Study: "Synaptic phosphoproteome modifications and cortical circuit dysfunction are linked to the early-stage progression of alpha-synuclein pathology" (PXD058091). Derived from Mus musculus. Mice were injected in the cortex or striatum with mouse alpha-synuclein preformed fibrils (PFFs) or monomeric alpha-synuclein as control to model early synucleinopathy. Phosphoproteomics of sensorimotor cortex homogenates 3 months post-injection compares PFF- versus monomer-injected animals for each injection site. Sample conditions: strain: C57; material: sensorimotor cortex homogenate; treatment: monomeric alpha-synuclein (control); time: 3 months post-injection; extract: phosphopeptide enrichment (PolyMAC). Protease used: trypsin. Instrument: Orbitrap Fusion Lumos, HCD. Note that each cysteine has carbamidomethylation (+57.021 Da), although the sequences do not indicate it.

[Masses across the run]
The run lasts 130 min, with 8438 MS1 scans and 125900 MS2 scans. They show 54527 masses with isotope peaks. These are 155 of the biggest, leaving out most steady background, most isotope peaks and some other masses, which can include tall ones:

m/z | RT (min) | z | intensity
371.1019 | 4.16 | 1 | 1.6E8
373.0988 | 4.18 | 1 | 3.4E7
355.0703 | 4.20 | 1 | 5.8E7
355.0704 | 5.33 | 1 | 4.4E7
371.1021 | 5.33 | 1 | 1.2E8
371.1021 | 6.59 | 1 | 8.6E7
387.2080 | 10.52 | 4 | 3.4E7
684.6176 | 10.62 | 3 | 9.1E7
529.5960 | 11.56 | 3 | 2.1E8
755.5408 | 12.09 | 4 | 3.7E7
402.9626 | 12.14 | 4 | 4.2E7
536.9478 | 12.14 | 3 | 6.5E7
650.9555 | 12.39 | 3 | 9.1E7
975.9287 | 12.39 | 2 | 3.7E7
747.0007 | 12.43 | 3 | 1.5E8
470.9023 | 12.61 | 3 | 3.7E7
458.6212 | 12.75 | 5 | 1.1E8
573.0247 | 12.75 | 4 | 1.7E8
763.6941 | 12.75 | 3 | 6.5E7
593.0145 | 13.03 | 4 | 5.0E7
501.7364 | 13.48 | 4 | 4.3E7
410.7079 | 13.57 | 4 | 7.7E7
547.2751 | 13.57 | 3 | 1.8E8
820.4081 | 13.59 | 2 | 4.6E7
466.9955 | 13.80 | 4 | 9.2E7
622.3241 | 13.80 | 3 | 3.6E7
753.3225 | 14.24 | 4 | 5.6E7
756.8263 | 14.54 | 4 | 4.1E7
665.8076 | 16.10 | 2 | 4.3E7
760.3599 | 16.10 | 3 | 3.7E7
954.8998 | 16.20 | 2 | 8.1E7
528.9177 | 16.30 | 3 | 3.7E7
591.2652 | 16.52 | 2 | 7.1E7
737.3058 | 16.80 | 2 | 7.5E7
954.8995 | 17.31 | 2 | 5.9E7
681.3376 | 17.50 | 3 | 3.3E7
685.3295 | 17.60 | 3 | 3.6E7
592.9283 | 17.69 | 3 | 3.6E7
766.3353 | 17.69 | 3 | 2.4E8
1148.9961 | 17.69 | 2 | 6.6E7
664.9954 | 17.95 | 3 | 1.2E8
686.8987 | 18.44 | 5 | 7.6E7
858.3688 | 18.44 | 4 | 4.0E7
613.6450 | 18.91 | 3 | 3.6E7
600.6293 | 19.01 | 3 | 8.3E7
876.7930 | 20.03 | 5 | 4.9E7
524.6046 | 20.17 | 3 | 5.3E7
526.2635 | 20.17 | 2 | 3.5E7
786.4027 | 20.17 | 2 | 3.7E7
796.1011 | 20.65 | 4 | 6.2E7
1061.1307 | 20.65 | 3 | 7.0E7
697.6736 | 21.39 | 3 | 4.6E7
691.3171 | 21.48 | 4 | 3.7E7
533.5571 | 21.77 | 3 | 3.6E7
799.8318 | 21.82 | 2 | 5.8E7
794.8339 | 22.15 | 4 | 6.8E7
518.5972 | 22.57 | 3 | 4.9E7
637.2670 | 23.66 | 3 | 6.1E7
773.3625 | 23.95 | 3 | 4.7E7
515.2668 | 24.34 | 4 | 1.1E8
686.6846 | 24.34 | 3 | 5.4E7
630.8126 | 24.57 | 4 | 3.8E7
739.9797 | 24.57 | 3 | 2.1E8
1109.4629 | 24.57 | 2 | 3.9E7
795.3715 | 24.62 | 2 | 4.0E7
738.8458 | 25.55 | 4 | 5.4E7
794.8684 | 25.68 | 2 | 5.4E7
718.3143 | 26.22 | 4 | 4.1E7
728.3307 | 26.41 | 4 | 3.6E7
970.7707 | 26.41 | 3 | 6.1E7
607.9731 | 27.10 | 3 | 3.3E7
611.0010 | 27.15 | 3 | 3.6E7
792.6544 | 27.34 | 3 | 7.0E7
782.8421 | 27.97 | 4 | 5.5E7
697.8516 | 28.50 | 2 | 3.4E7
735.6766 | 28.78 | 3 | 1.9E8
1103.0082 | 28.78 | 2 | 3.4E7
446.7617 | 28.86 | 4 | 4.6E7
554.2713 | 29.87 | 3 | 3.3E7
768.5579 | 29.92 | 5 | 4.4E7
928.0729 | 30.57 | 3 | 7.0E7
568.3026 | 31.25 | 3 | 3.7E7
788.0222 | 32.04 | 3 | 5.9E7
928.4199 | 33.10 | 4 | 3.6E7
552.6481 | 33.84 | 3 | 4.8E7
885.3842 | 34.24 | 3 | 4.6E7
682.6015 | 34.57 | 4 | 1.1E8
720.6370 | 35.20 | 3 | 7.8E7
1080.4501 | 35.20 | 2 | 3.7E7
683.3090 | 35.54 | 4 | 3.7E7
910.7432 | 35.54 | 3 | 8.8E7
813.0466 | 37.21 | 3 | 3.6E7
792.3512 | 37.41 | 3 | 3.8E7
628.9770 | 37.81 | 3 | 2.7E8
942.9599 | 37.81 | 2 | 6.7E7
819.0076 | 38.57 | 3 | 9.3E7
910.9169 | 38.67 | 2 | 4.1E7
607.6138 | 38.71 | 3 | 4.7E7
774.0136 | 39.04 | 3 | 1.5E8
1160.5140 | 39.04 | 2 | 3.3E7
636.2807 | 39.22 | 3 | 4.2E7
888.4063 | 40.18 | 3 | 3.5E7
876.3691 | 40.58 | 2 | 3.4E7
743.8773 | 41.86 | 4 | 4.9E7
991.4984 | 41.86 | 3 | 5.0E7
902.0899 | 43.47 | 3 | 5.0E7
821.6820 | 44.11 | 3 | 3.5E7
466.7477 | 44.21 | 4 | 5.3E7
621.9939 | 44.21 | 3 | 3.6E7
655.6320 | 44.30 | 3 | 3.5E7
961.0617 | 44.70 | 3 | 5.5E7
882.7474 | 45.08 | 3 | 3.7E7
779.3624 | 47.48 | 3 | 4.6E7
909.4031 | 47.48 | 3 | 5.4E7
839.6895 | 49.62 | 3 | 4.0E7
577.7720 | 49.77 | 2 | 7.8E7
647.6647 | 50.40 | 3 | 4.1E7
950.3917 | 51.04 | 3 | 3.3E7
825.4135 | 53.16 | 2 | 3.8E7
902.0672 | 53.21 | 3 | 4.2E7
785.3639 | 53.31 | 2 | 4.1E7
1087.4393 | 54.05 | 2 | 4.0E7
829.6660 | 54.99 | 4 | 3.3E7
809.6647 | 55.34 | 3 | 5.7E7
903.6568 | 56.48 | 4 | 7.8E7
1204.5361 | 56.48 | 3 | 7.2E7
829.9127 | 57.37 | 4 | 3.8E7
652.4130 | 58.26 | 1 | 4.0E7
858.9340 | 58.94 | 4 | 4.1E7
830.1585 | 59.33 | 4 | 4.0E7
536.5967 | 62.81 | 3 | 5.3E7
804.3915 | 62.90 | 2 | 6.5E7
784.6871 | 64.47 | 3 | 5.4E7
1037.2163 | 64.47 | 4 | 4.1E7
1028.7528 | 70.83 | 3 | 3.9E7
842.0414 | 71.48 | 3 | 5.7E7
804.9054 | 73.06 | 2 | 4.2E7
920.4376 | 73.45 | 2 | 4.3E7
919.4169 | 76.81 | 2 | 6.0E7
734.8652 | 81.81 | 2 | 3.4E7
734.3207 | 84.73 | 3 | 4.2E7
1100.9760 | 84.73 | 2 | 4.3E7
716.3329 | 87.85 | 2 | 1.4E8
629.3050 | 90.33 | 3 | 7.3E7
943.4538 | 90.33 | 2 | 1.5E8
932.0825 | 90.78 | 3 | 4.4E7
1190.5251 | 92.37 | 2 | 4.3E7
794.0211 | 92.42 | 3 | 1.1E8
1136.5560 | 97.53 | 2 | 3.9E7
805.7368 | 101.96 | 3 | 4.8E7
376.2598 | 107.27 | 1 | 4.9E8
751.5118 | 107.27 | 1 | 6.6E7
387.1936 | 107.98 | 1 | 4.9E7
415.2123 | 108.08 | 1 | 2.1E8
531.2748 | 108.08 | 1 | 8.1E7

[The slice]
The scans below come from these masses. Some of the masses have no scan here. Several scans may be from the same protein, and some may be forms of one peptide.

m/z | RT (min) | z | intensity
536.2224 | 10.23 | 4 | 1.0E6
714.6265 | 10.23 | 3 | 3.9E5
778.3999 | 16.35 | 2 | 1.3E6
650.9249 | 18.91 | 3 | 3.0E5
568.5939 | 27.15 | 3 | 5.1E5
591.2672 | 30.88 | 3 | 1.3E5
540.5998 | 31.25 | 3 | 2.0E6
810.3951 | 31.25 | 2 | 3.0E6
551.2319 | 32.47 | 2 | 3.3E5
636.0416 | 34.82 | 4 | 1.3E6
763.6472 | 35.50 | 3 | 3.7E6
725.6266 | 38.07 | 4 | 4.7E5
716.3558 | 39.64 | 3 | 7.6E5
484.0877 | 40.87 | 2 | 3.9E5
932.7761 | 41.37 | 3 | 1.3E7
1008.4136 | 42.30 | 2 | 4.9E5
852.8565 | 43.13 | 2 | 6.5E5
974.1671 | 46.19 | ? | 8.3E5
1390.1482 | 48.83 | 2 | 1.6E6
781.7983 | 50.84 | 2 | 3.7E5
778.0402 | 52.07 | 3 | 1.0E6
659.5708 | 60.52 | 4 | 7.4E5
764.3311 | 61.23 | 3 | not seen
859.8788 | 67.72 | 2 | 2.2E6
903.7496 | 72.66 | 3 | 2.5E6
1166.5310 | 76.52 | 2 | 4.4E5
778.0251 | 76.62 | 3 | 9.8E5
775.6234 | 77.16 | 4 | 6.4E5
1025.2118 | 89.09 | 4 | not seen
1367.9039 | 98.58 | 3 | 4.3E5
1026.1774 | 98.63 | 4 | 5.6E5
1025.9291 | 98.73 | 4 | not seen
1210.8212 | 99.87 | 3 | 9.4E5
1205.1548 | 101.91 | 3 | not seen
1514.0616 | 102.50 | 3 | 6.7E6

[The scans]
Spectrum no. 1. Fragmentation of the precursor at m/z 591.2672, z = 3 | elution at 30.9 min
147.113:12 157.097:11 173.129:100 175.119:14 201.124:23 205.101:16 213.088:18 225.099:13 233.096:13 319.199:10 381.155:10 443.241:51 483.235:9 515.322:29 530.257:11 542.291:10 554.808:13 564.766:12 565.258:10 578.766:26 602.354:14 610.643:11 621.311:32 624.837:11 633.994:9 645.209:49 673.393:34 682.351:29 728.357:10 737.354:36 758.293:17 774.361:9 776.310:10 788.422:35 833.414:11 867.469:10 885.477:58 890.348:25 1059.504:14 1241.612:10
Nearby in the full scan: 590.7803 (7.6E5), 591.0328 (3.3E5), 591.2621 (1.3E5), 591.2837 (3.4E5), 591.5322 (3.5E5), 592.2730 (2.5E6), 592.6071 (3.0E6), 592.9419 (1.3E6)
Plausible peptides:
1) TVTMIS[Phospho]PEDEQKGEK	90%
From: Uncharacterized protein KIAA0513 (Kiaa0513, Q8R0A7)
Peaks accounted for: [(147.113, "y1"), (833.414, "y7"), (1059.504, "y9"), (530.257, "y9^2"), (201.124, "b2"), (564.766, "y10-98^2"), (1241.612, "y11-98"), (621.311, "y11-98^2"), (737.354, "y13-98^2"), (173.129, "a2")]

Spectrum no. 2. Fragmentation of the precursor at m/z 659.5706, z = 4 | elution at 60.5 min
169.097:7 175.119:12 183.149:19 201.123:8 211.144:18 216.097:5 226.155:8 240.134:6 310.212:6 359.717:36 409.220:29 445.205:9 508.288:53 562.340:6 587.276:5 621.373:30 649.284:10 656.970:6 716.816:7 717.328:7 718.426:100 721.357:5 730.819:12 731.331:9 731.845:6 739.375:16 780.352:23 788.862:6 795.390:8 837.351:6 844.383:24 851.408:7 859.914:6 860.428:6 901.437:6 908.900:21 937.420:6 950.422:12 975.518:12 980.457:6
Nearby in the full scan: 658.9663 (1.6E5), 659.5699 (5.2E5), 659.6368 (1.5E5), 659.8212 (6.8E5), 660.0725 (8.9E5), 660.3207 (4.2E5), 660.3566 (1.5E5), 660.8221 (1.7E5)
Plausible peptides:
1) SGAQTPKS[Phospho]PPEHYVQETPLVFSR	85%
2) SGAQT[Phospho]PKSPPEHYVQETPLVFSR	10%
From: Adenomatous polyposis coli protein (Apc, Q61315)
Peaks accounted for (best match): [(175.119, "y1"), (409.220, "y3"), (508.288, "y4"), (621.373, "y5"), (718.426, "y6"), (359.717, "y6^2"), (216.097, "b3"), (445.205, "b5"), (837.351, "b8"), (649.284, "b12^2"), (730.819, "b13^2"), (780.352, "b14^2"), (844.383, "b15^2"), (908.900, "b16^2"), (739.375, "b8-98"), (795.390, "b15-98^2"), (859.914, "b16-98^2"), (950.422, "b17-18^2"), (183.149, "internal PL-28"), (211.144, "internal PL"), (226.155, "internal PK"), (310.212, "internal PLV")]

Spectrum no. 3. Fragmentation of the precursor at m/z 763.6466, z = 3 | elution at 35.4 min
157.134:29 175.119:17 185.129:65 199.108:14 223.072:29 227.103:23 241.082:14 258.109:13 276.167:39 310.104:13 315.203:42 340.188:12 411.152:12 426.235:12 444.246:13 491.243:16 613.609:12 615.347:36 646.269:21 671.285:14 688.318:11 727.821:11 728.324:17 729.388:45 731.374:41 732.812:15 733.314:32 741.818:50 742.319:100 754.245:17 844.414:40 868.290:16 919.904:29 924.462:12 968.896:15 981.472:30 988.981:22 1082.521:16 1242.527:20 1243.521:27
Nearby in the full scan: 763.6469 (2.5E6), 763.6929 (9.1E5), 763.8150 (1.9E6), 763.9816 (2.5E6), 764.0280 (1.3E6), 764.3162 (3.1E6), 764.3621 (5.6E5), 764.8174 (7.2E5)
Plausible peptides:
1) IAAPELQKGDS[Phospho]DS[Phospho]EEDEPAK	60%
From: Papillary Renal Cell carcinoma (Translocation-associated) (Prcc, Q9EQC8), if the peptide is right
Peaks accounted for: [(315.203, "y3"), (444.246, "y4"), (688.318, "y6"), (185.129, "b2"), (426.235, "y4-18"), (671.285, "y6-17"), (157.134, "a2")]

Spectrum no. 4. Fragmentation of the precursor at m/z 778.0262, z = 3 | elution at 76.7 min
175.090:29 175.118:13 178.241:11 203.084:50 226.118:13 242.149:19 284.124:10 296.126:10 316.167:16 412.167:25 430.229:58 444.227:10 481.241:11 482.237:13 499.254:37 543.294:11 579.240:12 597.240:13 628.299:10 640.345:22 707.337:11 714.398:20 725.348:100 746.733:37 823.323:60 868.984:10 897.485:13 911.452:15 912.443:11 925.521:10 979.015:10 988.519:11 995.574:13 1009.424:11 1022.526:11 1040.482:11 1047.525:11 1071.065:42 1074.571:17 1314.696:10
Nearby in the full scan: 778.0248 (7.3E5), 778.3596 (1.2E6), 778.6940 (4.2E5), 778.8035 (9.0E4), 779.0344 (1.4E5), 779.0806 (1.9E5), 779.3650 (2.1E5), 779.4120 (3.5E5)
Plausible peptides:
1) MAIQVDKFNFESVPES[Phospho]PGEK	99%
From: Trafficking protein particle complex subunit 9 (Trappc9, Q3U0M1)
Peaks accounted for: [(430.229, "y4"), (823.323, "y7"), (412.167, "y7^2"), (1009.424, "y9"), (203.084, "b2"), (316.167, "b3"), (444.227, "b4"), (543.294, "b5"), (1047.525, "b9"), (499.254, "y5-98"), (628.299, "y6-98"), (725.348, "y7-98"), (911.452, "y9-98"), (1040.482, "y10-98"), (175.090, "a2"), (242.149, "internal IQ"), (284.124, "internal PGE")]

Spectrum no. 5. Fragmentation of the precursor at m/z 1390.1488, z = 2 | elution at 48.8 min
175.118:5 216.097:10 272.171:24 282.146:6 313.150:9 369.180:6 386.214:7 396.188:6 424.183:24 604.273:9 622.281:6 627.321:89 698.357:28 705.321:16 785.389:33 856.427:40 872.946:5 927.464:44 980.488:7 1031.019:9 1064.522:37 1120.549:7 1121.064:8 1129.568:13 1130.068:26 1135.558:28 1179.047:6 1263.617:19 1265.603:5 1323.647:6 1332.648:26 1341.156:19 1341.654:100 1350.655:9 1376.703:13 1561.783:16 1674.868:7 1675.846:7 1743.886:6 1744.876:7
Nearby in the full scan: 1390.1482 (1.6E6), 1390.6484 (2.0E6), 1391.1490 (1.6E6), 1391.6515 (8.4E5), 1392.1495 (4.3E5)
Plausible peptides:
1) [Gln->pyro-Glu]-QPSQPTTSQS[Phospho]LGQLQAHAASAPGSNPR	35%
2) [Gln->pyro-Glu]-QPSQPTT[Phospho]SQSLGQLQAHAASAPGSNPR	35%
3) [Gln->pyro-Glu]-QPSQPTTS[Phospho]QSLGQLQAHAASAPGSNPR	20%
4) [Gln->pyro-Glu]-QPSQPT[Phospho]TSQSLGQLQAHAASAPGSNPR	5%
From: Isoform 4 of Synaptotagmin-7 (Syt7, Q9R0N7-4) (or a close relative)
Peaks accounted for (best match): [(175.118, "y1"), (272.171, "y2"), (386.214, "y3"), (627.321, "y6"), (698.357, "y7"), (785.389, "y8"), (856.427, "y9"), (927.464, "y10"), (1064.522, "y11"), (1135.558, "y12"), (1263.617, "y13"), (1376.703, "y14"), (1561.783, "y16"), (1674.868, "y17"), (424.183, "b4"), (622.281, "b6"), (1743.886, "y18-98"), (1129.568, "y23-98^2"), (604.273, "b6-18"), (705.321, "b7-18"), (396.188, "a4"), (1341.156, "prec-98^2"), (216.097, "internal SQ"), (313.150, "internal PSQ"), (1130.068, "y23-98^2 iso1"), (1744.876, "y18-98 iso1")]

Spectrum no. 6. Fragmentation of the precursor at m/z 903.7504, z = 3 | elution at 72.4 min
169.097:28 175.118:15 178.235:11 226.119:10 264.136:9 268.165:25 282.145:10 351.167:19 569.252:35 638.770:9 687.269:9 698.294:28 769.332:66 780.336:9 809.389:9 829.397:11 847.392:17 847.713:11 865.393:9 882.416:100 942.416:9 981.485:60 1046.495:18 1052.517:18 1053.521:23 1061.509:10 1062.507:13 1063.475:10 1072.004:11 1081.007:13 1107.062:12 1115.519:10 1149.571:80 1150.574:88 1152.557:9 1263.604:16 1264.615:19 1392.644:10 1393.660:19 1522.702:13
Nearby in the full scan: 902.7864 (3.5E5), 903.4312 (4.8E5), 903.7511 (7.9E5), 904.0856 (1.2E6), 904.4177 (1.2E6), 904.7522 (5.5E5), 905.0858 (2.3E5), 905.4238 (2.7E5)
Plausible peptides:
1) LGPPSS[Phospho]PSAADKEENPAVLAESCFR	60%
2) LGPPSSPS[Phospho]AADKEENPAVLAESCFR	15%
3) LGPPS[Phospho]SPSAADKEENPAVLAESCFR	10%
From: Protein EFR3 homolog A (Efr3a, Q8BG67)
Peaks accounted for (best match): [(175.118, "y1"), (569.252, "y4"), (698.294, "y5"), (769.332, "y6"), (882.416, "y7"), (981.485, "y8"), (1052.517, "y9"), (1149.571, "y10"), (1263.604, "y11"), (1392.644, "y12"), (268.165, "b3"), (865.393, "y7-17"), (169.097, "internal PA"), (264.136, "internal PPS-18"), (282.145, "internal PPS"), (1053.521, "y9 iso1"), (1150.574, "y10 iso1"), (1264.615, "y11 iso1")]

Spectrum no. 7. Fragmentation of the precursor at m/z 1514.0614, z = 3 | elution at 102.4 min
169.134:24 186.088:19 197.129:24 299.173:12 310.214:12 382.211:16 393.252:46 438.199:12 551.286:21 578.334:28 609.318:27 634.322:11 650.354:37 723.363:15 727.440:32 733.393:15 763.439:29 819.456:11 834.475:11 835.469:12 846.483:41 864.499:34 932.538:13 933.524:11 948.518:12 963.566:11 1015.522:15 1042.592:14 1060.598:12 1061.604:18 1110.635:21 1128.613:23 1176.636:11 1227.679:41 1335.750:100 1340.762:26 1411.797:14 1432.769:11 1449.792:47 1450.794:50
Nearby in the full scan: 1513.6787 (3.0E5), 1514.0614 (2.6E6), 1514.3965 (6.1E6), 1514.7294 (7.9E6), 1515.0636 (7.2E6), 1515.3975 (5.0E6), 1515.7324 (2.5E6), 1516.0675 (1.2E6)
Plausible peptides:
1) GQPVLT[Phospho]PPDQLVIANIDQSDFEGFS[Phospho]YVNPQFVHPILQSAV	70%
2) GQPVLT[Phospho]PPDQLVIANIDQS[Phospho]DFEGFSYVNPQFVHPILQSAV	15%
From: Protein kinase C (Prkca, Q4VA93)
Peaks accounted for (best match): [(727.440, "y7"), (864.499, "y8"), (963.566, "y9"), (1110.635, "y10"), (1335.750, "y12"), (1449.792, "y13"), (186.088, "b2"), (382.211, "b4"), (846.483, "y8-18"), (1432.769, "y13-17"), (578.334, "b6-98"), (1015.522, "b10-98"), (1128.613, "b11-98"), (1227.679, "b12-98"), (1340.762, "b13-98"), (1411.797, "b14-98"), (169.134, "internal PV-28"), (197.129, "internal PV"), (299.173, "internal IAN"), (310.214, "internal PVL"), (438.199, "internal PPDQ"), (551.286, "internal PPDQL"), (609.318, "internal PQFVH"), (650.354, "internal PPDQLV"), (1450.794, "y13 iso1")]

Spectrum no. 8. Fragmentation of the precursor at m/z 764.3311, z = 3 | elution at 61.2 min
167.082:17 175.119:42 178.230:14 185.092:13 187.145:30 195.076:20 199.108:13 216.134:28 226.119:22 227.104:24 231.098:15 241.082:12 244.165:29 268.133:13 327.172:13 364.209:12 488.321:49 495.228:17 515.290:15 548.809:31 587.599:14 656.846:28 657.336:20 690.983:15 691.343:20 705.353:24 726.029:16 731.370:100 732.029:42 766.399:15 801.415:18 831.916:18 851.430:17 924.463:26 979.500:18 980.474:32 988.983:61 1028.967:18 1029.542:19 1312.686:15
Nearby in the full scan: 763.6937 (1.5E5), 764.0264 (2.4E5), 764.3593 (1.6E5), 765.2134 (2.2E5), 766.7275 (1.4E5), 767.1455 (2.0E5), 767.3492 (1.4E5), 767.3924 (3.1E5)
Plausible peptides: unidentified

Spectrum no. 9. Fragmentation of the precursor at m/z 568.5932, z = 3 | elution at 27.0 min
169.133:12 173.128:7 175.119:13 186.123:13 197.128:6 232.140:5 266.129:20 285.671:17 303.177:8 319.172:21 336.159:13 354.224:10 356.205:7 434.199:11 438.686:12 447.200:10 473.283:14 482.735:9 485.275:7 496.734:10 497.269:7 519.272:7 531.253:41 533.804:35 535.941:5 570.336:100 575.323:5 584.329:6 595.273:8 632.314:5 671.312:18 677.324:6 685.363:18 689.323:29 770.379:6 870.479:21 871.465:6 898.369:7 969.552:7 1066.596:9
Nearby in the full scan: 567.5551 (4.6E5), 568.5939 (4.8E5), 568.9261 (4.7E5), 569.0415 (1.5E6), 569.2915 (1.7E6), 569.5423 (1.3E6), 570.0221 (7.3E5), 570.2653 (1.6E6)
Plausible peptides:
1) YKNS[Phospho]LETVGTPDSGR	55%
2) YKNSLET[Phospho]VGTPDSGR	25%
3) YKNSLETVGT[Phospho]PDSGR	5%
From: Isoform 4 of Synaptotagmin-7 (Syt7, Q9R0N7-4) (or a close relative)
Peaks accounted for (best match): [(175.119, "y1"), (232.140, "y2"), (319.172, "y3"), (434.199, "y4"), (531.253, "y5"), (266.129, "y5^2"), (689.323, "y7"), (671.312, "y7-18"), (336.159, "y7-18^2"), (770.379, "y8-18"), (898.369, "b7-18"), (535.941, "prec-98^3")]

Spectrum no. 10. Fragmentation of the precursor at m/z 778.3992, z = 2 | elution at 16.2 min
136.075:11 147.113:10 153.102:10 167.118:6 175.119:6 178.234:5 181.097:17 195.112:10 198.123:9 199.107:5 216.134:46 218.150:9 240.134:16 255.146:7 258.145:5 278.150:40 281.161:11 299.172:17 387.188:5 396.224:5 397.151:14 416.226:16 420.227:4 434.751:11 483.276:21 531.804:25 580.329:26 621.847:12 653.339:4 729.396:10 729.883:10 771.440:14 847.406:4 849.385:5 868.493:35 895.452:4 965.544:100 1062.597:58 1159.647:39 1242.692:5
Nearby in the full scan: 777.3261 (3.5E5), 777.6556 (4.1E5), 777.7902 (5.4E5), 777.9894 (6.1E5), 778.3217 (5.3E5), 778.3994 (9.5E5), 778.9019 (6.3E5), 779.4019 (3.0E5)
Plausible peptides:
1) SKT[Phospho]PPPPPQTVQAK	99%
From: Adenomatous polyposis coli protein (Apc, Q61315)
Peaks accounted for: [(147.113, "y1"), (218.150, "y2"), (771.440, "y7"), (868.493, "y8"), (434.751, "y8^2"), (965.544, "y9"), (483.276, "y9^2"), (1062.597, "y10"), (531.804, "y10^2"), (1159.647, "y11"), (580.329, "y11^2"), (216.134, "b2"), (397.151, "b3"), (1242.692, "y12-98"), (621.847, "y12-98^2"), (198.123, "b2-18"), (199.107, "b2-17"), (299.172, "b3-98"), (396.224, "b4-98"), (167.118, "internal PP-28"), (195.112, "internal PP"), (420.227, "internal PPPQ")]

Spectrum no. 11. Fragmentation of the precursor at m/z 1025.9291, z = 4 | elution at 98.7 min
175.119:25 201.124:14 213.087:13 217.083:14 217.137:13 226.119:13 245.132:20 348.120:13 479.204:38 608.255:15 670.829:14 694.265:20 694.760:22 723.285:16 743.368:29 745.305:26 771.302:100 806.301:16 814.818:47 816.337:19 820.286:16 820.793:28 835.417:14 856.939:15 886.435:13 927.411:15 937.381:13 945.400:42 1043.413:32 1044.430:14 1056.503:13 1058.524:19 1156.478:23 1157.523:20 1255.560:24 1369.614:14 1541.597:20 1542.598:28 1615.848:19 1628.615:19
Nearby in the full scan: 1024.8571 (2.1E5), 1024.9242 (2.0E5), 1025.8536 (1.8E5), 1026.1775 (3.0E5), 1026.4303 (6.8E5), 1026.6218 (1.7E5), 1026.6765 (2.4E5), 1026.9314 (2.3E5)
Plausible peptides:
1) TETRSS[Phospho]VSDLVNSLTSEMLMLSPGS[Phospho]EEDEAHEGCSR	25%
2) TETRS[Phospho]SVSDLVNSLTSEMLMLSPGS[Phospho]EEDEAHEGCSR	25%
3) T[Phospho]ETRSSVSDLVNSLTSEMLMLSPGS[Phospho]EEDEAHEGCSR	15%
4) TET[Phospho]RSSVSDLVNSLTSEMLMLSPGS[Phospho]EEDEAHEGCSR	10%
From: Isoform 4 of Synaptotagmin-7 (Syt7, Q9R0N7-4) (or a close relative)
Peaks accounted for (best match): [(175.119, "y1"), (479.204, "y4"), (608.255, "y5"), (745.305, "y6"), (816.337, "y7"), (945.400, "y8"), (820.286, "y14^2"), (1043.413, "b9"), (1156.478, "b10"), (1255.560, "b11"), (1369.614, "b12"), (694.265, "y12-98^2"), (1541.597, "y14-98"), (771.302, "y14-98^2"), (1628.615, "y15-98"), (814.818, "y15-98^2"), (213.087, "b2-18"), (743.368, "b7-98"), (1058.524, "b10-98"), (201.124, "internal SL"), (217.083, "internal SE"), (217.137, "internal ML-28"), (245.132, "internal ML"), (348.120, "internal SEM"), (820.793, "y14^2 iso1"), (1542.598, "y14-98 iso1")]

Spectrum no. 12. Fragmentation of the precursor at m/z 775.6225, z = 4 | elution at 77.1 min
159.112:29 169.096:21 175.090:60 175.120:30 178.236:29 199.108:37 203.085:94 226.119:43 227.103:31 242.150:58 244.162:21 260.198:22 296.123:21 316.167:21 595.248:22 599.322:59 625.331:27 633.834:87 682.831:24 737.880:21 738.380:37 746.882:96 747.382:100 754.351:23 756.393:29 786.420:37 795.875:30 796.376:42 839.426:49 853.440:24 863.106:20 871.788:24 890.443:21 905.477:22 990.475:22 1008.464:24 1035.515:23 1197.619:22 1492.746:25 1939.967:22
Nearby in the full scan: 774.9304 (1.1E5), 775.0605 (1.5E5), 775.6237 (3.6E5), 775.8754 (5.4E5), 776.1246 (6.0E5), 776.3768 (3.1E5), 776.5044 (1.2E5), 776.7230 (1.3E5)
Compared with scan 4, this peptide measures about 767.40 Da heavier. Shared peaks include scan 4's b2 and b3. Moved by the same mass, divided by the ion's charge: scan 4's y4 to 1197.619 (y11 here), y7^2 to 795.875 (y14^2 here).
Plausible peptides:
1) MAIQVDKFNFESVPES[Phospho]PGEKGHFANLK	90%
From: Trafficking protein particle complex subunit 9 (Trappc9, Q3U0M1)
Peaks accounted for: [(260.198, "y2"), (1197.619, "y11"), (599.322, "y11^2"), (682.831, "y12^2"), (795.875, "y14^2"), (203.085, "b2"), (316.167, "b3"), (786.420, "b7"), (633.834, "y12-98^2"), (1492.746, "y14-98"), (746.882, "y14-98^2"), (175.090, "a2"), (747.382, "y14-98^2 iso1"), (796.376, "y14^2 iso1")]

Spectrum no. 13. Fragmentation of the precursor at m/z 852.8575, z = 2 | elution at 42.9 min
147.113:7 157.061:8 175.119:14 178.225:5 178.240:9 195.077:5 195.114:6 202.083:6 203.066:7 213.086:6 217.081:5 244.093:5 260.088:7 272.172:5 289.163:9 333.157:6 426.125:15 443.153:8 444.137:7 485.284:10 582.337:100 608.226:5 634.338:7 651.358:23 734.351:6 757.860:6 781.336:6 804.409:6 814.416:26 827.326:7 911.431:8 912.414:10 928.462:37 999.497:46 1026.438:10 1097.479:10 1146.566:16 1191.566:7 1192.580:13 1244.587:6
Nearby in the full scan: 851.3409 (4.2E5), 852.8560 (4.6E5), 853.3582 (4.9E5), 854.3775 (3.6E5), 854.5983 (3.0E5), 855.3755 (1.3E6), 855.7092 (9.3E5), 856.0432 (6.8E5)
Plausible peptides:
1) SDGSNFANYS[Phospho]PPVNR	99%
From: AMSH-like protease (Stambpl1, Q76N33)
Peaks accounted for: [(175.119, "y1"), (289.163, "y2"), (485.284, "y4"), (582.337, "y5"), (1026.438, "y8"), (1097.479, "y9"), (203.066, "b2"), (260.088, "b3"), (608.226, "b6"), (651.358, "y6-98"), (814.416, "y7-98"), (928.462, "y8-98"), (999.497, "y9-98"), (1146.566, "y10-98"), (443.153, "b5-18"), (444.137, "b5-17"), (195.114, "internal PP"), (202.083, "internal SN"), (333.157, "internal NFA")]

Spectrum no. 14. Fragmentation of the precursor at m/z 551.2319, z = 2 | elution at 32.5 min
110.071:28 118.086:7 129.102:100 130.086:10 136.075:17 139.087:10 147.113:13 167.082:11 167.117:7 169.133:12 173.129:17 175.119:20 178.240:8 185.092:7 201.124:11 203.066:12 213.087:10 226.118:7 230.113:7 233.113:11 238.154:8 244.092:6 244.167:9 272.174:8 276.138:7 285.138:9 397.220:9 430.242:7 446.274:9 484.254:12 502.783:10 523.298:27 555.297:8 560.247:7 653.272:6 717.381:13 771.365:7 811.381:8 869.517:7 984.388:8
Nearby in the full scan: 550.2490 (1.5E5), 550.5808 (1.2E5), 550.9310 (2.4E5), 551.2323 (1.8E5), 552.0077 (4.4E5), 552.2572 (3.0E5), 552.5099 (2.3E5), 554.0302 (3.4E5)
Plausible peptides:
1) KM[Oxidation]PS[Phospho]IESDV	85%
2) KM[Oxidation]PSIES[Phospho]DV	5%
From: Glutamate receptor ionotropic, NMDA 2A (Grin2a, P35436)
Peaks accounted for (best match): [(118.086, "y1"), (233.113, "y2"), (276.138, "b2"), (653.272, "b5"), (555.297, "b5-98"), (771.365, "b7-98")]

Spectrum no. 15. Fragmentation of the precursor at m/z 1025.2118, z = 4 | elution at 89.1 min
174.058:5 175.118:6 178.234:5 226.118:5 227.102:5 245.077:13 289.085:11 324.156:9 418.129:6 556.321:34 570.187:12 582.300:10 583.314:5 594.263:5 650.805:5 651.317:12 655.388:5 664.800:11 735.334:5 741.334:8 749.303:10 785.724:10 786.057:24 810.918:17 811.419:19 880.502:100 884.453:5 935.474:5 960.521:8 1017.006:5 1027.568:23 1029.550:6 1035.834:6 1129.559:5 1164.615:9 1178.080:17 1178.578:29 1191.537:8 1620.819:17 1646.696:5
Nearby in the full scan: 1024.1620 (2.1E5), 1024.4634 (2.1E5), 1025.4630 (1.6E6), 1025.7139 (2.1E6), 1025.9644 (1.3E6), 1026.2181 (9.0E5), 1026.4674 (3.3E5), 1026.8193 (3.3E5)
Plausible peptides:
1) [Acetyl]-MDETS[Phospho]PLVS[Phospho]PERAQPPEYTFPSGSGAHFPQVPGGAVR	70%
2) [Acetyl]-MDET[Phospho]SPLVS[Phospho]PERAQPPEYTFPSGSGAHFPQVPGGAVR	10%
3) [Acetyl]-MDET[Phospho]S[Phospho]PLVSPERAQPPEYTFPSGSGAHFPQVPGGAVR	10%
From: Phosphatidylinositol 4-kinase type 2-alpha (Pi4k2a, Q2TBE6)
Peaks accounted for (best match): [(175.118, "y1"), (556.321, "y6"), (655.388, "y7"), (880.502, "y9"), (1027.568, "y10"), (1620.819, "y17"), (810.918, "y17^2"), (884.453, "y18^2"), (1129.559, "y22^2"), (1178.080, "y23^2"), (785.724, "y23^3"), (174.058, "b1"), (289.085, "b2"), (418.129, "b3"), (226.118, "internal QP"), (227.102, "internal PE"), (245.077, "internal DE"), (324.156, "internal PPE"), (582.300, "internal PERAQ"), (735.334, "internal PPEYTF"), (786.057, "y23^3 iso1"), (811.419, "y17^2 iso1"), (1178.578, "y23^2 iso1")]

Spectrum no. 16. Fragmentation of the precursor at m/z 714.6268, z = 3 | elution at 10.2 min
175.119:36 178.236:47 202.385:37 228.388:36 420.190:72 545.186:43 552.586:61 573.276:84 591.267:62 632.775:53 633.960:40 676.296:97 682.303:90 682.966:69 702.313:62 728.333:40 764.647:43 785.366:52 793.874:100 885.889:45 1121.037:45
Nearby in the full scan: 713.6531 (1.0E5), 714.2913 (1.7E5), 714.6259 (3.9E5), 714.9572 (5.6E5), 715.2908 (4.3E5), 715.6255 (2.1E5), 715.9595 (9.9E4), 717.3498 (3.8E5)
Plausible peptides:
1) GSEDS[Phospho]PPKHSSNHESHSSR	85%
From: Phosphatidylserine synthase 1 (Ptdss1, Q99LH2)
Peaks accounted for: [(175.119, "y1"), (573.276, "y5"), (702.313, "y6"), (420.190, "y7^2"), (632.775, "y11^2"), (793.874, "y14^2"), (785.366, "y14-17^2"), (885.889, "y16-98^2")]

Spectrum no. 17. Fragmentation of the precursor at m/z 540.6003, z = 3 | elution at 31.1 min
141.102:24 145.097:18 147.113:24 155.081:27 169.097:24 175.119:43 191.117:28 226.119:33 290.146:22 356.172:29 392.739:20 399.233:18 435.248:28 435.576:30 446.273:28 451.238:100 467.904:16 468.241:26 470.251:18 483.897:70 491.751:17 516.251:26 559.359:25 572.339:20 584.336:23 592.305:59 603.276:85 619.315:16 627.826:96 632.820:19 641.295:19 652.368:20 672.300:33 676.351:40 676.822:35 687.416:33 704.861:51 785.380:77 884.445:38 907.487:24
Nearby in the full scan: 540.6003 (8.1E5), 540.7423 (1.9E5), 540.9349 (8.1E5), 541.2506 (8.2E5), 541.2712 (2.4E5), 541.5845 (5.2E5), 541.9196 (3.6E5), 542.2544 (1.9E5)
Plausible peptides:
1) LGPAGNKVIS[Phospho]PSEDR	99%
From: Protein kinase C (Prkca, Q4VA93)
Peaks accounted for: [(175.119, "y1"), (290.146, "y2"), (603.276, "y5"), (641.295, "y11^2"), (676.822, "y12^2"), (483.897, "y13^3"), (672.300, "y6-98"), (785.380, "y7-98"), (884.445, "y8-98"), (627.826, "y12-98^2"), (676.351, "y13-98^2"), (704.861, "y14-98^2"), (592.305, "b12-18^2"), (141.102, "internal PA-28"), (155.081, "internal GP"), (169.097, "internal PA"), (226.119, "internal GPA"), (399.233, "internal GNKV")]

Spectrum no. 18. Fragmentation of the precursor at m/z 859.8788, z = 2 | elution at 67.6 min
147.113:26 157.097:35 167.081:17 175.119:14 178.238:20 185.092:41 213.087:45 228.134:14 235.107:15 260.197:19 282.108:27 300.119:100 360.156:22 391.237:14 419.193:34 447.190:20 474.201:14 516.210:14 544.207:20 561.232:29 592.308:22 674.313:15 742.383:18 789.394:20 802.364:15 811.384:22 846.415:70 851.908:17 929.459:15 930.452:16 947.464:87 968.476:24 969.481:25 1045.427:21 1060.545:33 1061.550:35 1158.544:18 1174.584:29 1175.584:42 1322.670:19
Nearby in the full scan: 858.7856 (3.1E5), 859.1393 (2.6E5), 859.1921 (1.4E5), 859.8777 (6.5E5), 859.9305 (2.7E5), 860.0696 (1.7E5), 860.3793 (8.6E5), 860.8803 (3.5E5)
Plausible peptides:
1) SPDFNLTGS[Phospho]QSNMLK	95%
From: Glutamate receptor ionotropic, NMDA 2A (Grin2a, P35436)
Peaks accounted for: [(147.113, "y1"), (260.197, "y2"), (391.237, "y3"), (592.308, "y5"), (1045.427, "y9"), (185.092, "b2"), (300.119, "b3"), (447.190, "b4"), (561.232, "b5"), (674.313, "b6"), (789.394, "y7-98"), (846.415, "y8-98"), (947.464, "y9-98"), (1060.545, "y10-98"), (1174.584, "y11-98"), (167.081, "b2-18"), (282.108, "b3-18"), (544.207, "b5-17"), (157.097, "a2"), (419.193, "a4"), (213.087, "internal PD"), (228.134, "internal NL"), (360.156, "internal PDF"), (474.201, "internal PDFN"), (1061.550, "y10-98 iso1")]

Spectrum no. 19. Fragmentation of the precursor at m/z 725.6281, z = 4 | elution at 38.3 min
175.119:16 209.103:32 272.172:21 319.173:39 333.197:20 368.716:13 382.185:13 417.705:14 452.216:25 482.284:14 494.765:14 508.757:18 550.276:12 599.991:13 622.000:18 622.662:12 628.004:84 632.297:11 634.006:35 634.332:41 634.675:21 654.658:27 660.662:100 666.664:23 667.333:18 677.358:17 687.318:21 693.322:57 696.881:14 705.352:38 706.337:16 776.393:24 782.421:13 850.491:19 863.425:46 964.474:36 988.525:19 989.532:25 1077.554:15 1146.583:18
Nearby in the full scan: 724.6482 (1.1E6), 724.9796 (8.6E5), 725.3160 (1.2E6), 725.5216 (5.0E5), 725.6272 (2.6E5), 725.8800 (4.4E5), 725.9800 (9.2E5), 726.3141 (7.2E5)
Plausible peptides:
1) AHSAQIAKPIRPGHY[Phospho]PASSPTAVHAVR	50%
From: Kinesin heavy chain isoform 5C (Kif5c, P28738), if the peptide is right
Peaks accounted for: [(175.119, "y1"), (482.284, "y4"), (850.491, "y8"), (1146.583, "y21^2"), (209.103, "b2")]

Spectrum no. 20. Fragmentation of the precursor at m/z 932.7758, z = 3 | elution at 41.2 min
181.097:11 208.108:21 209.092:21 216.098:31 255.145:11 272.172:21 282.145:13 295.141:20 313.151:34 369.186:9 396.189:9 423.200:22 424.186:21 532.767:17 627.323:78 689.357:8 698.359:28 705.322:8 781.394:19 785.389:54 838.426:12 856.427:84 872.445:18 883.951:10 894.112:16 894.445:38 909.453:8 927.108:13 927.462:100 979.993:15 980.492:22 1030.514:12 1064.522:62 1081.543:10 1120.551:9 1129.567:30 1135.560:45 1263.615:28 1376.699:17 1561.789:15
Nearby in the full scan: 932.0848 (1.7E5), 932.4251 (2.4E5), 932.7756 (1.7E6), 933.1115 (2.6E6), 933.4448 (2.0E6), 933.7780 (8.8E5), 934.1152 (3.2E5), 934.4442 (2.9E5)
Plausible peptides:
1) QPSQPTTSQS[Phospho]LGQLQAHAASAPGSNPR	80%
2) QPSQPTTS[Phospho]QSLGQLQAHAASAPGSNPR	15%
From: Isoform 4 of Synaptotagmin-7 (Syt7, Q9R0N7-4) (or a close relative)
Peaks accounted for (best match): [(272.172, "y2"), (627.323, "y6"), (698.359, "y7"), (785.389, "y8"), (856.427, "y9"), (927.462, "y10"), (1064.522, "y11"), (532.767, "y11^2"), (1135.560, "y12"), (1263.615, "y13"), (1376.699, "y14"), (1561.789, "y16"), (781.394, "y16^2"), (313.151, "b3"), (255.145, "y2-17"), (369.186, "y3-17"), (909.453, "y10-18"), (872.445, "y18-98^2"), (979.993, "y20-98^2"), (1030.514, "y21-98^2"), (1129.567, "y23-98^2"), (208.108, "b2-18"), (209.092, "b2-17"), (295.141, "b3-18"), (423.200, "b4-18"), (424.186, "b4-17"), (927.108, "prec-17^3"), (216.098, "internal SQ"), (980.492, "y20-98^2 iso1")]

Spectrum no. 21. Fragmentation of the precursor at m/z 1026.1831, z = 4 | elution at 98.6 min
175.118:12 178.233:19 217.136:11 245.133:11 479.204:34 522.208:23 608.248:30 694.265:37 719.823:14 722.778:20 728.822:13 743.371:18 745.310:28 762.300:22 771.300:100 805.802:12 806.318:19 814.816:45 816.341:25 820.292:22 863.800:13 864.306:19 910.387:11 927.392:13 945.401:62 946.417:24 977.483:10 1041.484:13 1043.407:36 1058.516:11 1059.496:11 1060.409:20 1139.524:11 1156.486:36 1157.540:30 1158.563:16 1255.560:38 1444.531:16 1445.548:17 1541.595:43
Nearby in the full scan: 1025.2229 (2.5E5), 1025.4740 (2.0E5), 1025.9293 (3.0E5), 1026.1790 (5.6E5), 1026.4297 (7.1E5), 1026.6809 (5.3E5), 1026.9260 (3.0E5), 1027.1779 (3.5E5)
Plausible peptides:
1) TETRS[Phospho]SVSDLVNSLTSEMLMLSPGS[Phospho]EEDEAHEGCSR with an M+1 precursor	30%
2) TETRSS[Phospho]VSDLVNSLTSEMLMLSPGS[Phospho]EEDEAHEGCSR with an M+1 precursor	30%
3) TET[Phospho]RSSVSDLVNSLTSEMLMLSPGS[Phospho]EEDEAHEGCSR with an M+1 precursor	15%
4) T[Phospho]ETRSSVSDLVNSLTSEMLMLSPGS[Phospho]EEDEAHEGCSR with an M+1 precursor	10%
From: Isoform 4 of Synaptotagmin-7 (Syt7, Q9R0N7-4) (or a close relative)
Peaks accounted for (best match): [(175.118, "y1"), (479.204, "y4"), (608.248, "y5"), (745.310, "y6"), (816.341, "y7"), (945.401, "y8"), (1060.409, "y9"), (820.292, "y14^2"), (863.800, "y15^2"), (1043.407, "b9"), (522.208, "b9^2"), (1156.486, "b10"), (1255.560, "b11"), (728.822, "b13^2"), (927.392, "y8-18"), (694.265, "y12-98^2"), (1444.531, "y13-98"), (722.778, "y13-98^2"), (1541.595, "y14-98"), (771.300, "y14-98^2"), (814.816, "y15-98^2"), (743.371, "b7-98"), (1058.516, "b10-98"), (719.823, "b13-18^2"), (217.136, "internal ML-28"), (245.133, "internal ML"), (864.306, "y15^2 iso1")]

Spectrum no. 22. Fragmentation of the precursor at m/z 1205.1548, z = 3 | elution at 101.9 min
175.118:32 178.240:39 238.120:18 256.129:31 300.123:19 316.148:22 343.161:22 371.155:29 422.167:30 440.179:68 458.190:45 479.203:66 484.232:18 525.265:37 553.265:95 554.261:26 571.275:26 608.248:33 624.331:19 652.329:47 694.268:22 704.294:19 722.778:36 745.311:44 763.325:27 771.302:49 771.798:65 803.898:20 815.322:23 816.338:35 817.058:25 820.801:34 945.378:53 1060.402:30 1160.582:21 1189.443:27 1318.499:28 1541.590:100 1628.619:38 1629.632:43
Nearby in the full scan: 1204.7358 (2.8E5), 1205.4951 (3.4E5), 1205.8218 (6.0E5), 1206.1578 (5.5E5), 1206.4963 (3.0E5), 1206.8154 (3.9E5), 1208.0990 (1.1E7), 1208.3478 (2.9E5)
Plausible peptides:
1) SSVSDLVNS[Phospho]LTSEMLMLSPGS[Phospho]EEDEAHEGCSR	20%
2) SSVS[Phospho]DLVNSLTSEMLMLSPGS[Phospho]EEDEAHEGCSR	20%
3) SS[Phospho]VSDLVNSLTSEMLMLSPGS[Phospho]EEDEAHEGCSR	15%
4) SSVSDLVNSLTS[Phospho]EMLMLSPGS[Phospho]EEDEAHEGCSR	15%
From: Isoform 4 of Synaptotagmin-7 (Syt7, Q9R0N7-4) (or a close relative), if the peptide is right
Peaks accounted for (best match): [(175.118, "y1"), (479.203, "y4"), (608.248, "y5"), (745.311, "y6"), (816.338, "y7"), (945.378, "y8"), (1060.402, "y9"), (1189.443, "y10"), (1318.499, "y11"), (694.268, "y12-98^2"), (722.778, "y13-98^2"), (1541.590, "y14-98"), (771.302, "y14-98^2"), (1628.619, "y15-98"), (256.129, "b3-18"), (343.161, "b4-18"), (458.190, "b5-18"), (571.275, "b6-18"), (316.148, "internal SDL"), (771.798, "y14-98^2 iso1"), (1629.632, "y15-98 iso1")]

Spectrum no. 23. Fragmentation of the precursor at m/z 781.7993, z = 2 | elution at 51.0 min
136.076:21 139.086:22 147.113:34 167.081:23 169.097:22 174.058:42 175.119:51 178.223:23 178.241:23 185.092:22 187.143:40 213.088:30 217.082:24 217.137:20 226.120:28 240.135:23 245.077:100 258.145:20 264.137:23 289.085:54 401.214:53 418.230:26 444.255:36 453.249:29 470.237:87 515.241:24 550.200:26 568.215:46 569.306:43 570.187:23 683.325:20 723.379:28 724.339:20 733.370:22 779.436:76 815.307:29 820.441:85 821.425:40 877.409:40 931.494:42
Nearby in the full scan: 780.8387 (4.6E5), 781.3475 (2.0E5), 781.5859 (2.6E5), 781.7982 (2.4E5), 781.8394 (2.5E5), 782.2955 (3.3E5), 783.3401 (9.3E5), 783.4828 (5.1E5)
Plausible peptides:
1) [Acetyl]-MDETS[Phospho]PLVS[Phospho]PER	85%
2) [Acetyl]-MDET[Phospho]SPLVS[Phospho]PER	10%
From: Phosphatidylinositol 4-kinase type 2-alpha (Pi4k2a, Q2TBE6)
Peaks accounted for (best match): [(175.119, "y1"), (401.214, "y3"), (568.215, "y4"), (174.058, "b1"), (289.085, "b2"), (470.237, "y4-98"), (550.200, "y4-18"), (569.306, "y5-98"), (779.436, "y7-98")]

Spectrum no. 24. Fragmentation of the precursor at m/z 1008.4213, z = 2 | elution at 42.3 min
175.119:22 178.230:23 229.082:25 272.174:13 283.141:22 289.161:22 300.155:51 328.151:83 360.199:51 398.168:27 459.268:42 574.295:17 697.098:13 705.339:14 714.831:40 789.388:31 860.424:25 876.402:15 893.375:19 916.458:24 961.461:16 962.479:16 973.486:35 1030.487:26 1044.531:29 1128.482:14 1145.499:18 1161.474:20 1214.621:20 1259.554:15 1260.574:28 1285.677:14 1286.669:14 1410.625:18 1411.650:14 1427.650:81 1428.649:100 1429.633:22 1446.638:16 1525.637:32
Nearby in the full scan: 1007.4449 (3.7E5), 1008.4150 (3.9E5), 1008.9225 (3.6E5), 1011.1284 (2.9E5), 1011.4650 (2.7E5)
Plausible peptides:
1) [Acetyl]-ADVYPANDS[Phospho]TASQDVANR	95%
2) [Acetyl]-ADVYPANDST[Phospho]ASQDVANR	5%
From: Protein kinase C (Prkca, Q4VA93)
Peaks accounted for (best match): [(175.119, "y1"), (289.161, "y2"), (360.199, "y3"), (459.268, "y4"), (574.295, "y5"), (789.388, "y7"), (860.424, "y8"), (961.461, "y9"), (1128.482, "y10"), (1525.637, "y14"), (229.082, "b2"), (328.151, "b3"), (1030.487, "y10-98"), (1259.554, "y12-98"), (1427.650, "y14-98"), (300.155, "a3"), (283.141, "internal PAN"), (398.168, "internal PAND"), (1428.649, "y14-98 iso1")]

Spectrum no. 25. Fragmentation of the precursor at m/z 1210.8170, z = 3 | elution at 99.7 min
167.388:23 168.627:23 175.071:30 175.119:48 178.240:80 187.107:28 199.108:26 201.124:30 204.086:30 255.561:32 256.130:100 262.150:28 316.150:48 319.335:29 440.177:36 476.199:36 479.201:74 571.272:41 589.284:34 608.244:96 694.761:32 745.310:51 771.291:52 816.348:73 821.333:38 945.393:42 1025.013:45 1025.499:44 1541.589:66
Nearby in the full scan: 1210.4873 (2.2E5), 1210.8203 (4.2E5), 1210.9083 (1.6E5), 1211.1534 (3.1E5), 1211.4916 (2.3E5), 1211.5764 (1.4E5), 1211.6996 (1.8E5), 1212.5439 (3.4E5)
Plausible peptides:
1) SSVSDLVNSLTSEM[Oxidation]LMLS[Phospho]PGS[Phospho]EEDEAHEGCSR with an M+1 precursor	75%
From: Isoform 4 of Synaptotagmin-7 (Syt7, Q9R0N7-4) (or a close relative), if the peptide is right
Peaks accounted for: [(175.119, "y1"), (262.150, "y2"), (479.201, "y4"), (608.244, "y5"), (745.310, "y6"), (816.348, "y7"), (945.393, "y8"), (175.071, "b2"), (476.199, "b5"), (589.284, "b6"), (1541.589, "y14-98"), (771.291, "y14-98^2"), (256.130, "b3-18"), (571.272, "b6-18"), (187.107, "internal SV"), (201.124, "internal SL"), (316.150, "internal SDL")]

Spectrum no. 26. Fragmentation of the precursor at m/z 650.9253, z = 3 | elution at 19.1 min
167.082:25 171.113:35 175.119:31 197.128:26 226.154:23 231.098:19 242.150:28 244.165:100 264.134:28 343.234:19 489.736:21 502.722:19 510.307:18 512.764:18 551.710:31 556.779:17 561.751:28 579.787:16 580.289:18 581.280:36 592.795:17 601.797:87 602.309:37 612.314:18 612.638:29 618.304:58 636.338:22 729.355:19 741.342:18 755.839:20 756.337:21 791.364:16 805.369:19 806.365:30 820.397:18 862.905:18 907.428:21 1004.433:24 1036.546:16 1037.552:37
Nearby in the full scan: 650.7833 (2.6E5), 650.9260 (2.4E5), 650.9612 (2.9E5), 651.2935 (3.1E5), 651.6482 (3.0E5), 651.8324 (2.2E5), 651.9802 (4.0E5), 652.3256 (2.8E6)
Plausible peptides:
1) VAAAAGSGPS[Phospho]PPCS[Phospho]PGHDR	65%
2) VAAAAGS[Phospho]GPSPPCS[Phospho]PGHDR	20%
From: Phosphatidylinositol 4-kinase type 2-alpha (Pi4k2a, Q2TBE6)
Peaks accounted for (best match): [(175.119, "y1"), (581.280, "y5"), (551.710, "y9^2"), (171.113, "b2"), (242.150, "b3"), (1004.433, "y9-98"), (502.722, "y9-98^2")]

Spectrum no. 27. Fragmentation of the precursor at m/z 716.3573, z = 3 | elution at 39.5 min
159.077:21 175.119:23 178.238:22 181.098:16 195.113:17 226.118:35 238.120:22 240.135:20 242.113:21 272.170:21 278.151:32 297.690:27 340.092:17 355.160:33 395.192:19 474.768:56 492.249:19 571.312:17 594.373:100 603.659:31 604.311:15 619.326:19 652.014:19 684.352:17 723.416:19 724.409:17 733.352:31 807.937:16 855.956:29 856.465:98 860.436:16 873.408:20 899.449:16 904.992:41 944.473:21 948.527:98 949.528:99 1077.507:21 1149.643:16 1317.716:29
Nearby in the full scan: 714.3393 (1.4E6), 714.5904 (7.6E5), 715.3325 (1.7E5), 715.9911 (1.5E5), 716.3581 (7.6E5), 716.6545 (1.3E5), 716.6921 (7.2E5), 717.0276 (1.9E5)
Plausible peptides:
1) SAT[Phospho]PPPAEPASLPQEPPKPR	80%
2) S[Phospho]ATPPPAEPASLPQEPPKPR	10%
From: Ras GTPase-activating protein-binding protein 2 (G3bp2, Q3U931)
Peaks accounted for (best match): [(175.119, "y1"), (272.170, "y2"), (594.373, "y5"), (297.690, "y5^2"), (723.416, "y6"), (948.527, "y8"), (474.768, "y8^2"), (855.956, "y16^2"), (159.077, "b2"), (340.092, "b3"), (242.113, "b3-98"), (604.311, "b7-98"), (733.352, "b8-98"), (355.160, "internal PQE"), (395.192, "internal PPAE"), (492.249, "internal PPPAE"), (949.528, "y8 iso1")]

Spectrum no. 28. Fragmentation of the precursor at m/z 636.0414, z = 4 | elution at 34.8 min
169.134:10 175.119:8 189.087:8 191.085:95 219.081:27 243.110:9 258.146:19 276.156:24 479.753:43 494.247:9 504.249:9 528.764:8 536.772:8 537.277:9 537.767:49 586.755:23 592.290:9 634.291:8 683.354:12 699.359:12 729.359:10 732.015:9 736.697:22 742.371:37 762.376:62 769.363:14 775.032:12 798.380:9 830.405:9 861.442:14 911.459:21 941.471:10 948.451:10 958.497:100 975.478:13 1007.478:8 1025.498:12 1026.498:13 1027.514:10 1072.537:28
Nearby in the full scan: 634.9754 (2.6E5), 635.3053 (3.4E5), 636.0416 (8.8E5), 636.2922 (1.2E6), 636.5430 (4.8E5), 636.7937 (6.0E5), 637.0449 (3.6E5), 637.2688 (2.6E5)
Plausible peptides:
1) SMESLRQDS[Phospho]LNQNPVSQRDEK	50%
2) SMES[Phospho]LRQDSLNQNPVSQRDEK	35%
From: Glutamate receptor ionotropic, NMDA 2A (Grin2a, P35436)
Peaks accounted for (best match): [(276.156, "y2"), (762.376, "y6"), (861.442, "y7"), (958.497, "y8"), (479.753, "y8^2"), (1072.537, "y9"), (536.772, "y9^2"), (732.015, "y18^3"), (775.032, "y19^3"), (219.081, "b2"), (258.146, "y2-18"), (941.471, "y8-17"), (592.290, "y10-17^2"), (191.085, "a2"), (243.110, "internal NQ"), (683.354, "internal PVSQRD"), (537.277, "y9^2 iso1")]

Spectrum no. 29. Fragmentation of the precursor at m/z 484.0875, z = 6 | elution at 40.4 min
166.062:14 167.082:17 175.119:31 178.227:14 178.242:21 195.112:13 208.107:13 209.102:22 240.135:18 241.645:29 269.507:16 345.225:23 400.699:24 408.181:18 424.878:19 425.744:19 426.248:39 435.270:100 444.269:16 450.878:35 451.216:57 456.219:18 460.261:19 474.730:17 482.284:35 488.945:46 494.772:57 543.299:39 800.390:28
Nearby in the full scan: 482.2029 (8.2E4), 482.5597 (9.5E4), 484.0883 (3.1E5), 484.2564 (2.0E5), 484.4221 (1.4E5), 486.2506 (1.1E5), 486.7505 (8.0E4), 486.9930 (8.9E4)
Plausible peptides:
1) AHSAQIAKPIRPGHY[Phospho]PASSPTAVHAVR	25%
2) AHSAQIAKPIRPGHYPASS[Phospho]PTAVHAVR	20%
3) AHS[Phospho]AQIAKPIRPGHYPASSPTAVHAVR	10%
From: Kinesin heavy chain isoform 5C (Kif5c, P28738), if the peptide is right
Peaks accounted for (best match): [(175.119, "y1"), (345.225, "y3"), (482.284, "y4"), (241.645, "y4^2"), (425.744, "y8^2"), (209.102, "b2"), (488.945, "b14^3"), (460.261, "y9-18^2")]

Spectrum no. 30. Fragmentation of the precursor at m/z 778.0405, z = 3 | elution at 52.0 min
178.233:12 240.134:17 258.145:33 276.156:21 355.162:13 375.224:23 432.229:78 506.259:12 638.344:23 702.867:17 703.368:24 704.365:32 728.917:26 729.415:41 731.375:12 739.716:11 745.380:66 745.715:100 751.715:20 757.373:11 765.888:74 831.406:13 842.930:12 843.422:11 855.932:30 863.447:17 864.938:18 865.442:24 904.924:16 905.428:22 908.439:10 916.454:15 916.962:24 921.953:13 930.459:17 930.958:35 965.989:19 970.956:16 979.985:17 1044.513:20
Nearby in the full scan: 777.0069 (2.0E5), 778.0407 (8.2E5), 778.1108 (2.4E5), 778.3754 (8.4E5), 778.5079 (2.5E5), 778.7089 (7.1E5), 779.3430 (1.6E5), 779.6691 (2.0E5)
Plausible peptides:
1) RRPGPSPDGLLEEGS[Phospho]PTMVEK	90%
From: Anoctamin-8 (Ano8, Q6PB70)
Peaks accounted for: [(276.156, "y2"), (375.224, "y3"), (506.259, "y4"), (704.365, "y6"), (863.447, "b8"), (432.229, "b8^2"), (638.344, "b12^2"), (702.867, "b13^2"), (731.375, "b14^2"), (258.145, "y2-18"), (765.888, "b15-98^2"), (864.938, "b17-98^2"), (904.924, "b17-18^2"), (930.459, "b18-98^2"), (979.985, "b19-98^2"), (1044.513, "b20-98^2"), (745.380, "prec-98^3"), (703.368, "b13^2 iso1"), (745.715, "prec-98^3 iso1"), (865.442, "b17-98^2 iso1"), (905.428, "b17-18^2 iso1"), (930.958, "b18-98^2 iso1")]

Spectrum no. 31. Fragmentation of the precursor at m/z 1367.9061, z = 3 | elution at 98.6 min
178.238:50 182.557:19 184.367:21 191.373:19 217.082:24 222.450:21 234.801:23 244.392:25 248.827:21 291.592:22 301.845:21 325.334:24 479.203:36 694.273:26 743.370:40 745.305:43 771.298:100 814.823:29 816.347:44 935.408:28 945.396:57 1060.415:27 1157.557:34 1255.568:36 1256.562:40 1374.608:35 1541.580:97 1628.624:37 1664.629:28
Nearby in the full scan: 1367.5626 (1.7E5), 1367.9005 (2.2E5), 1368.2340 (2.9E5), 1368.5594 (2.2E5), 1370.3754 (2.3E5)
Plausible peptides:
1) TETRS[Phospho]SVSDLVNSLTSEMLMLSPGS[Phospho]EEDEAHEGCSR with an M+1 precursor	25%
2) TETRSS[Phospho]VSDLVNSLTSEMLMLSPGS[Phospho]EEDEAHEGCSR with an M+1 precursor	20%
3) TET[Phospho]RSSVSDLVNSLTSEMLMLSPGS[Phospho]EEDEAHEGCSR with an M+1 precursor	15%
4) TETRSSVS[Phospho]DLVNSLTSEMLMLSPGS[Phospho]EEDEAHEGCSR with an M+1 precursor	10%
From: Isoform 4 of Synaptotagmin-7 (Syt7, Q9R0N7-4) (or a close relative), if the peptide is right
Peaks accounted for (best match): [(479.203, "y4"), (745.305, "y6"), (816.347, "y7"), (945.396, "y8"), (1060.415, "y9"), (1255.568, "b11"), (694.273, "y12-98^2"), (1541.580, "y14-98"), (771.298, "y14-98^2"), (1628.624, "y15-98"), (814.823, "y15-98^2"), (1374.608, "y25-98^2"), (743.370, "b7-98"), (935.408, "b17-17^2"), (217.082, "internal SE"), (1256.562, "b11 iso1")]

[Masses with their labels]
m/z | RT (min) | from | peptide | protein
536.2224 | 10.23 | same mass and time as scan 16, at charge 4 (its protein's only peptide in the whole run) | GSEDS[Phospho]PPKHSSNHESHSSR | Ptdss1 (rests on one peptide)
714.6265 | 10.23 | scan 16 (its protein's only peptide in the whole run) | GSEDS[Phospho]PPKHSSNHESHSSR | Ptdss1 (rests on one peptide)
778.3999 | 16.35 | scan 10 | SKT[Phospho]PPPPPQTVQAK | Apc
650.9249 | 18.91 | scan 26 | VAAAAGSGPS[Phospho]PPCS[Phospho]PGHDR (site uncertain) | Pi4k2a
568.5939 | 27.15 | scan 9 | YKNS[Phospho]LETVGTPDSGR (site uncertain) | Syt7 (or a close relative)
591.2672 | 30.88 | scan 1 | TVTMIS[Phospho]PEDEQKGEK | Kiaa0513
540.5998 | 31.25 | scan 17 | LGPAGNKVIS[Phospho]PSEDR | Prkca
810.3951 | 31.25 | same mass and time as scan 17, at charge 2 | LGPAGNKVIS[Phospho]PSEDR | Prkca
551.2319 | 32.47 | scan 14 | KM[Oxidation]PS[Phospho]IESDV (site uncertain) | Grin2a
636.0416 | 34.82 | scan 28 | SMESLRQDS[Phospho]LNQNPVSQRDEK (site uncertain) | Grin2a
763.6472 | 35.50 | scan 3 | IAAPELQKGDS[Phospho]DS[Phospho]EEDEPAK (uncertain) | Prcc, if the peptide is right
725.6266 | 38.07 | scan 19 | AHSAQIAKPIRPGHY[Phospho]PASSPTAVHAVR (uncertain) | Kif5c, if the peptide is right
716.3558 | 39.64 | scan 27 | SAT[Phospho]PPPAEPASLPQEPPKPR (site uncertain) | G3bp2
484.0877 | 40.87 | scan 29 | AHSAQIAKPIRPGHY[Phospho]PASSPTAVHAVR (only a guess) | Kif5c, if the peptide is right
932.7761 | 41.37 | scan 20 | QPSQPTTSQS[Phospho]LGQLQAHAASAPGSNPR (site uncertain) | Syt7 (or a close relative)
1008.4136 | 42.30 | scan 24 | [Acetyl]-ADVYPANDS[Phospho]TASQDVANR (site uncertain) | Prkca
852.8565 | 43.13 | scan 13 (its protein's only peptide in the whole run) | SDGSNFANYS[Phospho]PPVNR | Stambpl1 (rests on one peptide)
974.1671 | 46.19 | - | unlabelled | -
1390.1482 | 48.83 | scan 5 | [Gln->pyro-Glu]-QPSQPTTSQS[Phospho]LGQLQAHAASAPGSNPR (site uncertain) | Syt7 (or a close relative)
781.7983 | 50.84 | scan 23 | [Acetyl]-MDETS[Phospho]PLVS[Phospho]PER (site uncertain) | Pi4k2a
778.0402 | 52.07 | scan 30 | RRPGPSPDGLLEEGS[Phospho]PTMVEK | Ano8
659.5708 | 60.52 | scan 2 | SGAQTPKS[Phospho]PPEHYVQETPLVFSR (site uncertain) | Apc
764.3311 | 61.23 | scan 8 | unlabelled | -
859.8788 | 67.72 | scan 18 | SPDFNLTGS[Phospho]QSNMLK | Grin2a
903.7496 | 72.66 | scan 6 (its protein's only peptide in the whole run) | LGPPSS[Phospho]PSAADKEENPAVLAESCFR (site uncertain) | Efr3a (rests on one peptide)
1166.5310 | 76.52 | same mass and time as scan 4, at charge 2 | MAIQVDKFNFESVPES[Phospho]PGEK | Trappc9
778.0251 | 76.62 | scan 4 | MAIQVDKFNFESVPES[Phospho]PGEK | Trappc9
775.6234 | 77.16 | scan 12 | MAIQVDKFNFESVPES[Phospho]PGEKGHFANLK | Trappc9
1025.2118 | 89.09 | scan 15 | [Acetyl]-MDETS[Phospho]PLVS[Phospho]PERAQPPEYTFPSGSGAHFPQVPGGAVR (site uncertain) | Pi4k2a
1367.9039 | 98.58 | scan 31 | TETRS[Phospho]SVSDLVNSLTSEMLMLSPGS[Phospho]EEDEAHEGCSR with an M+1 precursor (only a guess) | Syt7 (or a close relative), if the peptide is right
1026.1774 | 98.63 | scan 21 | TETRS[Phospho]SVSDLVNSLTSEMLMLSPGS[Phospho]EEDEAHEGCSR with an M+1 precursor (site uncertain) | Syt7 (or a close relative)
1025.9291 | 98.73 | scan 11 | TETRSS[Phospho]VSDLVNSLTSEMLMLSPGS[Phospho]EEDEAHEGCSR (site uncertain) | Syt7 (or a close relative)
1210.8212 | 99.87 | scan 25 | SSVSDLVNSLTSEM[Oxidation]LMLS[Phospho]PGS[Phospho]EEDEAHEGCSR with an M+1 precursor (uncertain) | Syt7 (or a close relative), if the peptide is right
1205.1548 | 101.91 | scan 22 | SSVSDLVNS[Phospho]LTSEMLMLSPGS[Phospho]EEDEAHEGCSR (only a guess) | Syt7 (or a close relative), if the peptide is right
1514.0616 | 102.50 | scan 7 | GQPVLT[Phospho]PPDQLVIANIDQSDFEGFS[Phospho]YVNPQFVHPILQSAV (site uncertain) | Prkca

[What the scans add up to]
- Scans 2 and 10: 2 peptides of Adenomatous polyposis coli protein (Apc, Q61315). These scans cover residues 1363-1385 and 1435-1448 of its 2845 residues.
- Scans 4 and 12: 2 peptides of Trafficking protein particle complex subunit 9 (Trappc9, Q3U0M1). These scans cover residues 938-964 of its 1148 residues.
- Scans 5, 9, 11, 20 and 21: 3 peptides of Isoform 4 of Synaptotagmin-7 (Syt7, Q9R0N7-4). These scans cover residues 49-63, 120-146 and 262-297 of its 567 residues. Each could also come from a close relative. Scans 22, 25 and 31 may belong here too.
- Scans 7, 17 and 24: 3 peptides of Protein kinase C (Prkca, Q4VA93). These scans cover residues 2-19, 310-324 and 633-672 of its 672 residues.
- Scans 14, 18 and 28: 3 peptides of Glutamate receptor ionotropic, NMDA 2A (Grin2a, P35436). These scans cover residues 882-896, 1017-1037 and 1456-1464 of its 1464 residues.
- Scans 15, 23 and 26: 3 peptides of Phosphatidylinositol 4-kinase type 2-alpha (Pi4k2a, Q2TBE6). These scans cover residues 1-56 of its 479 residues.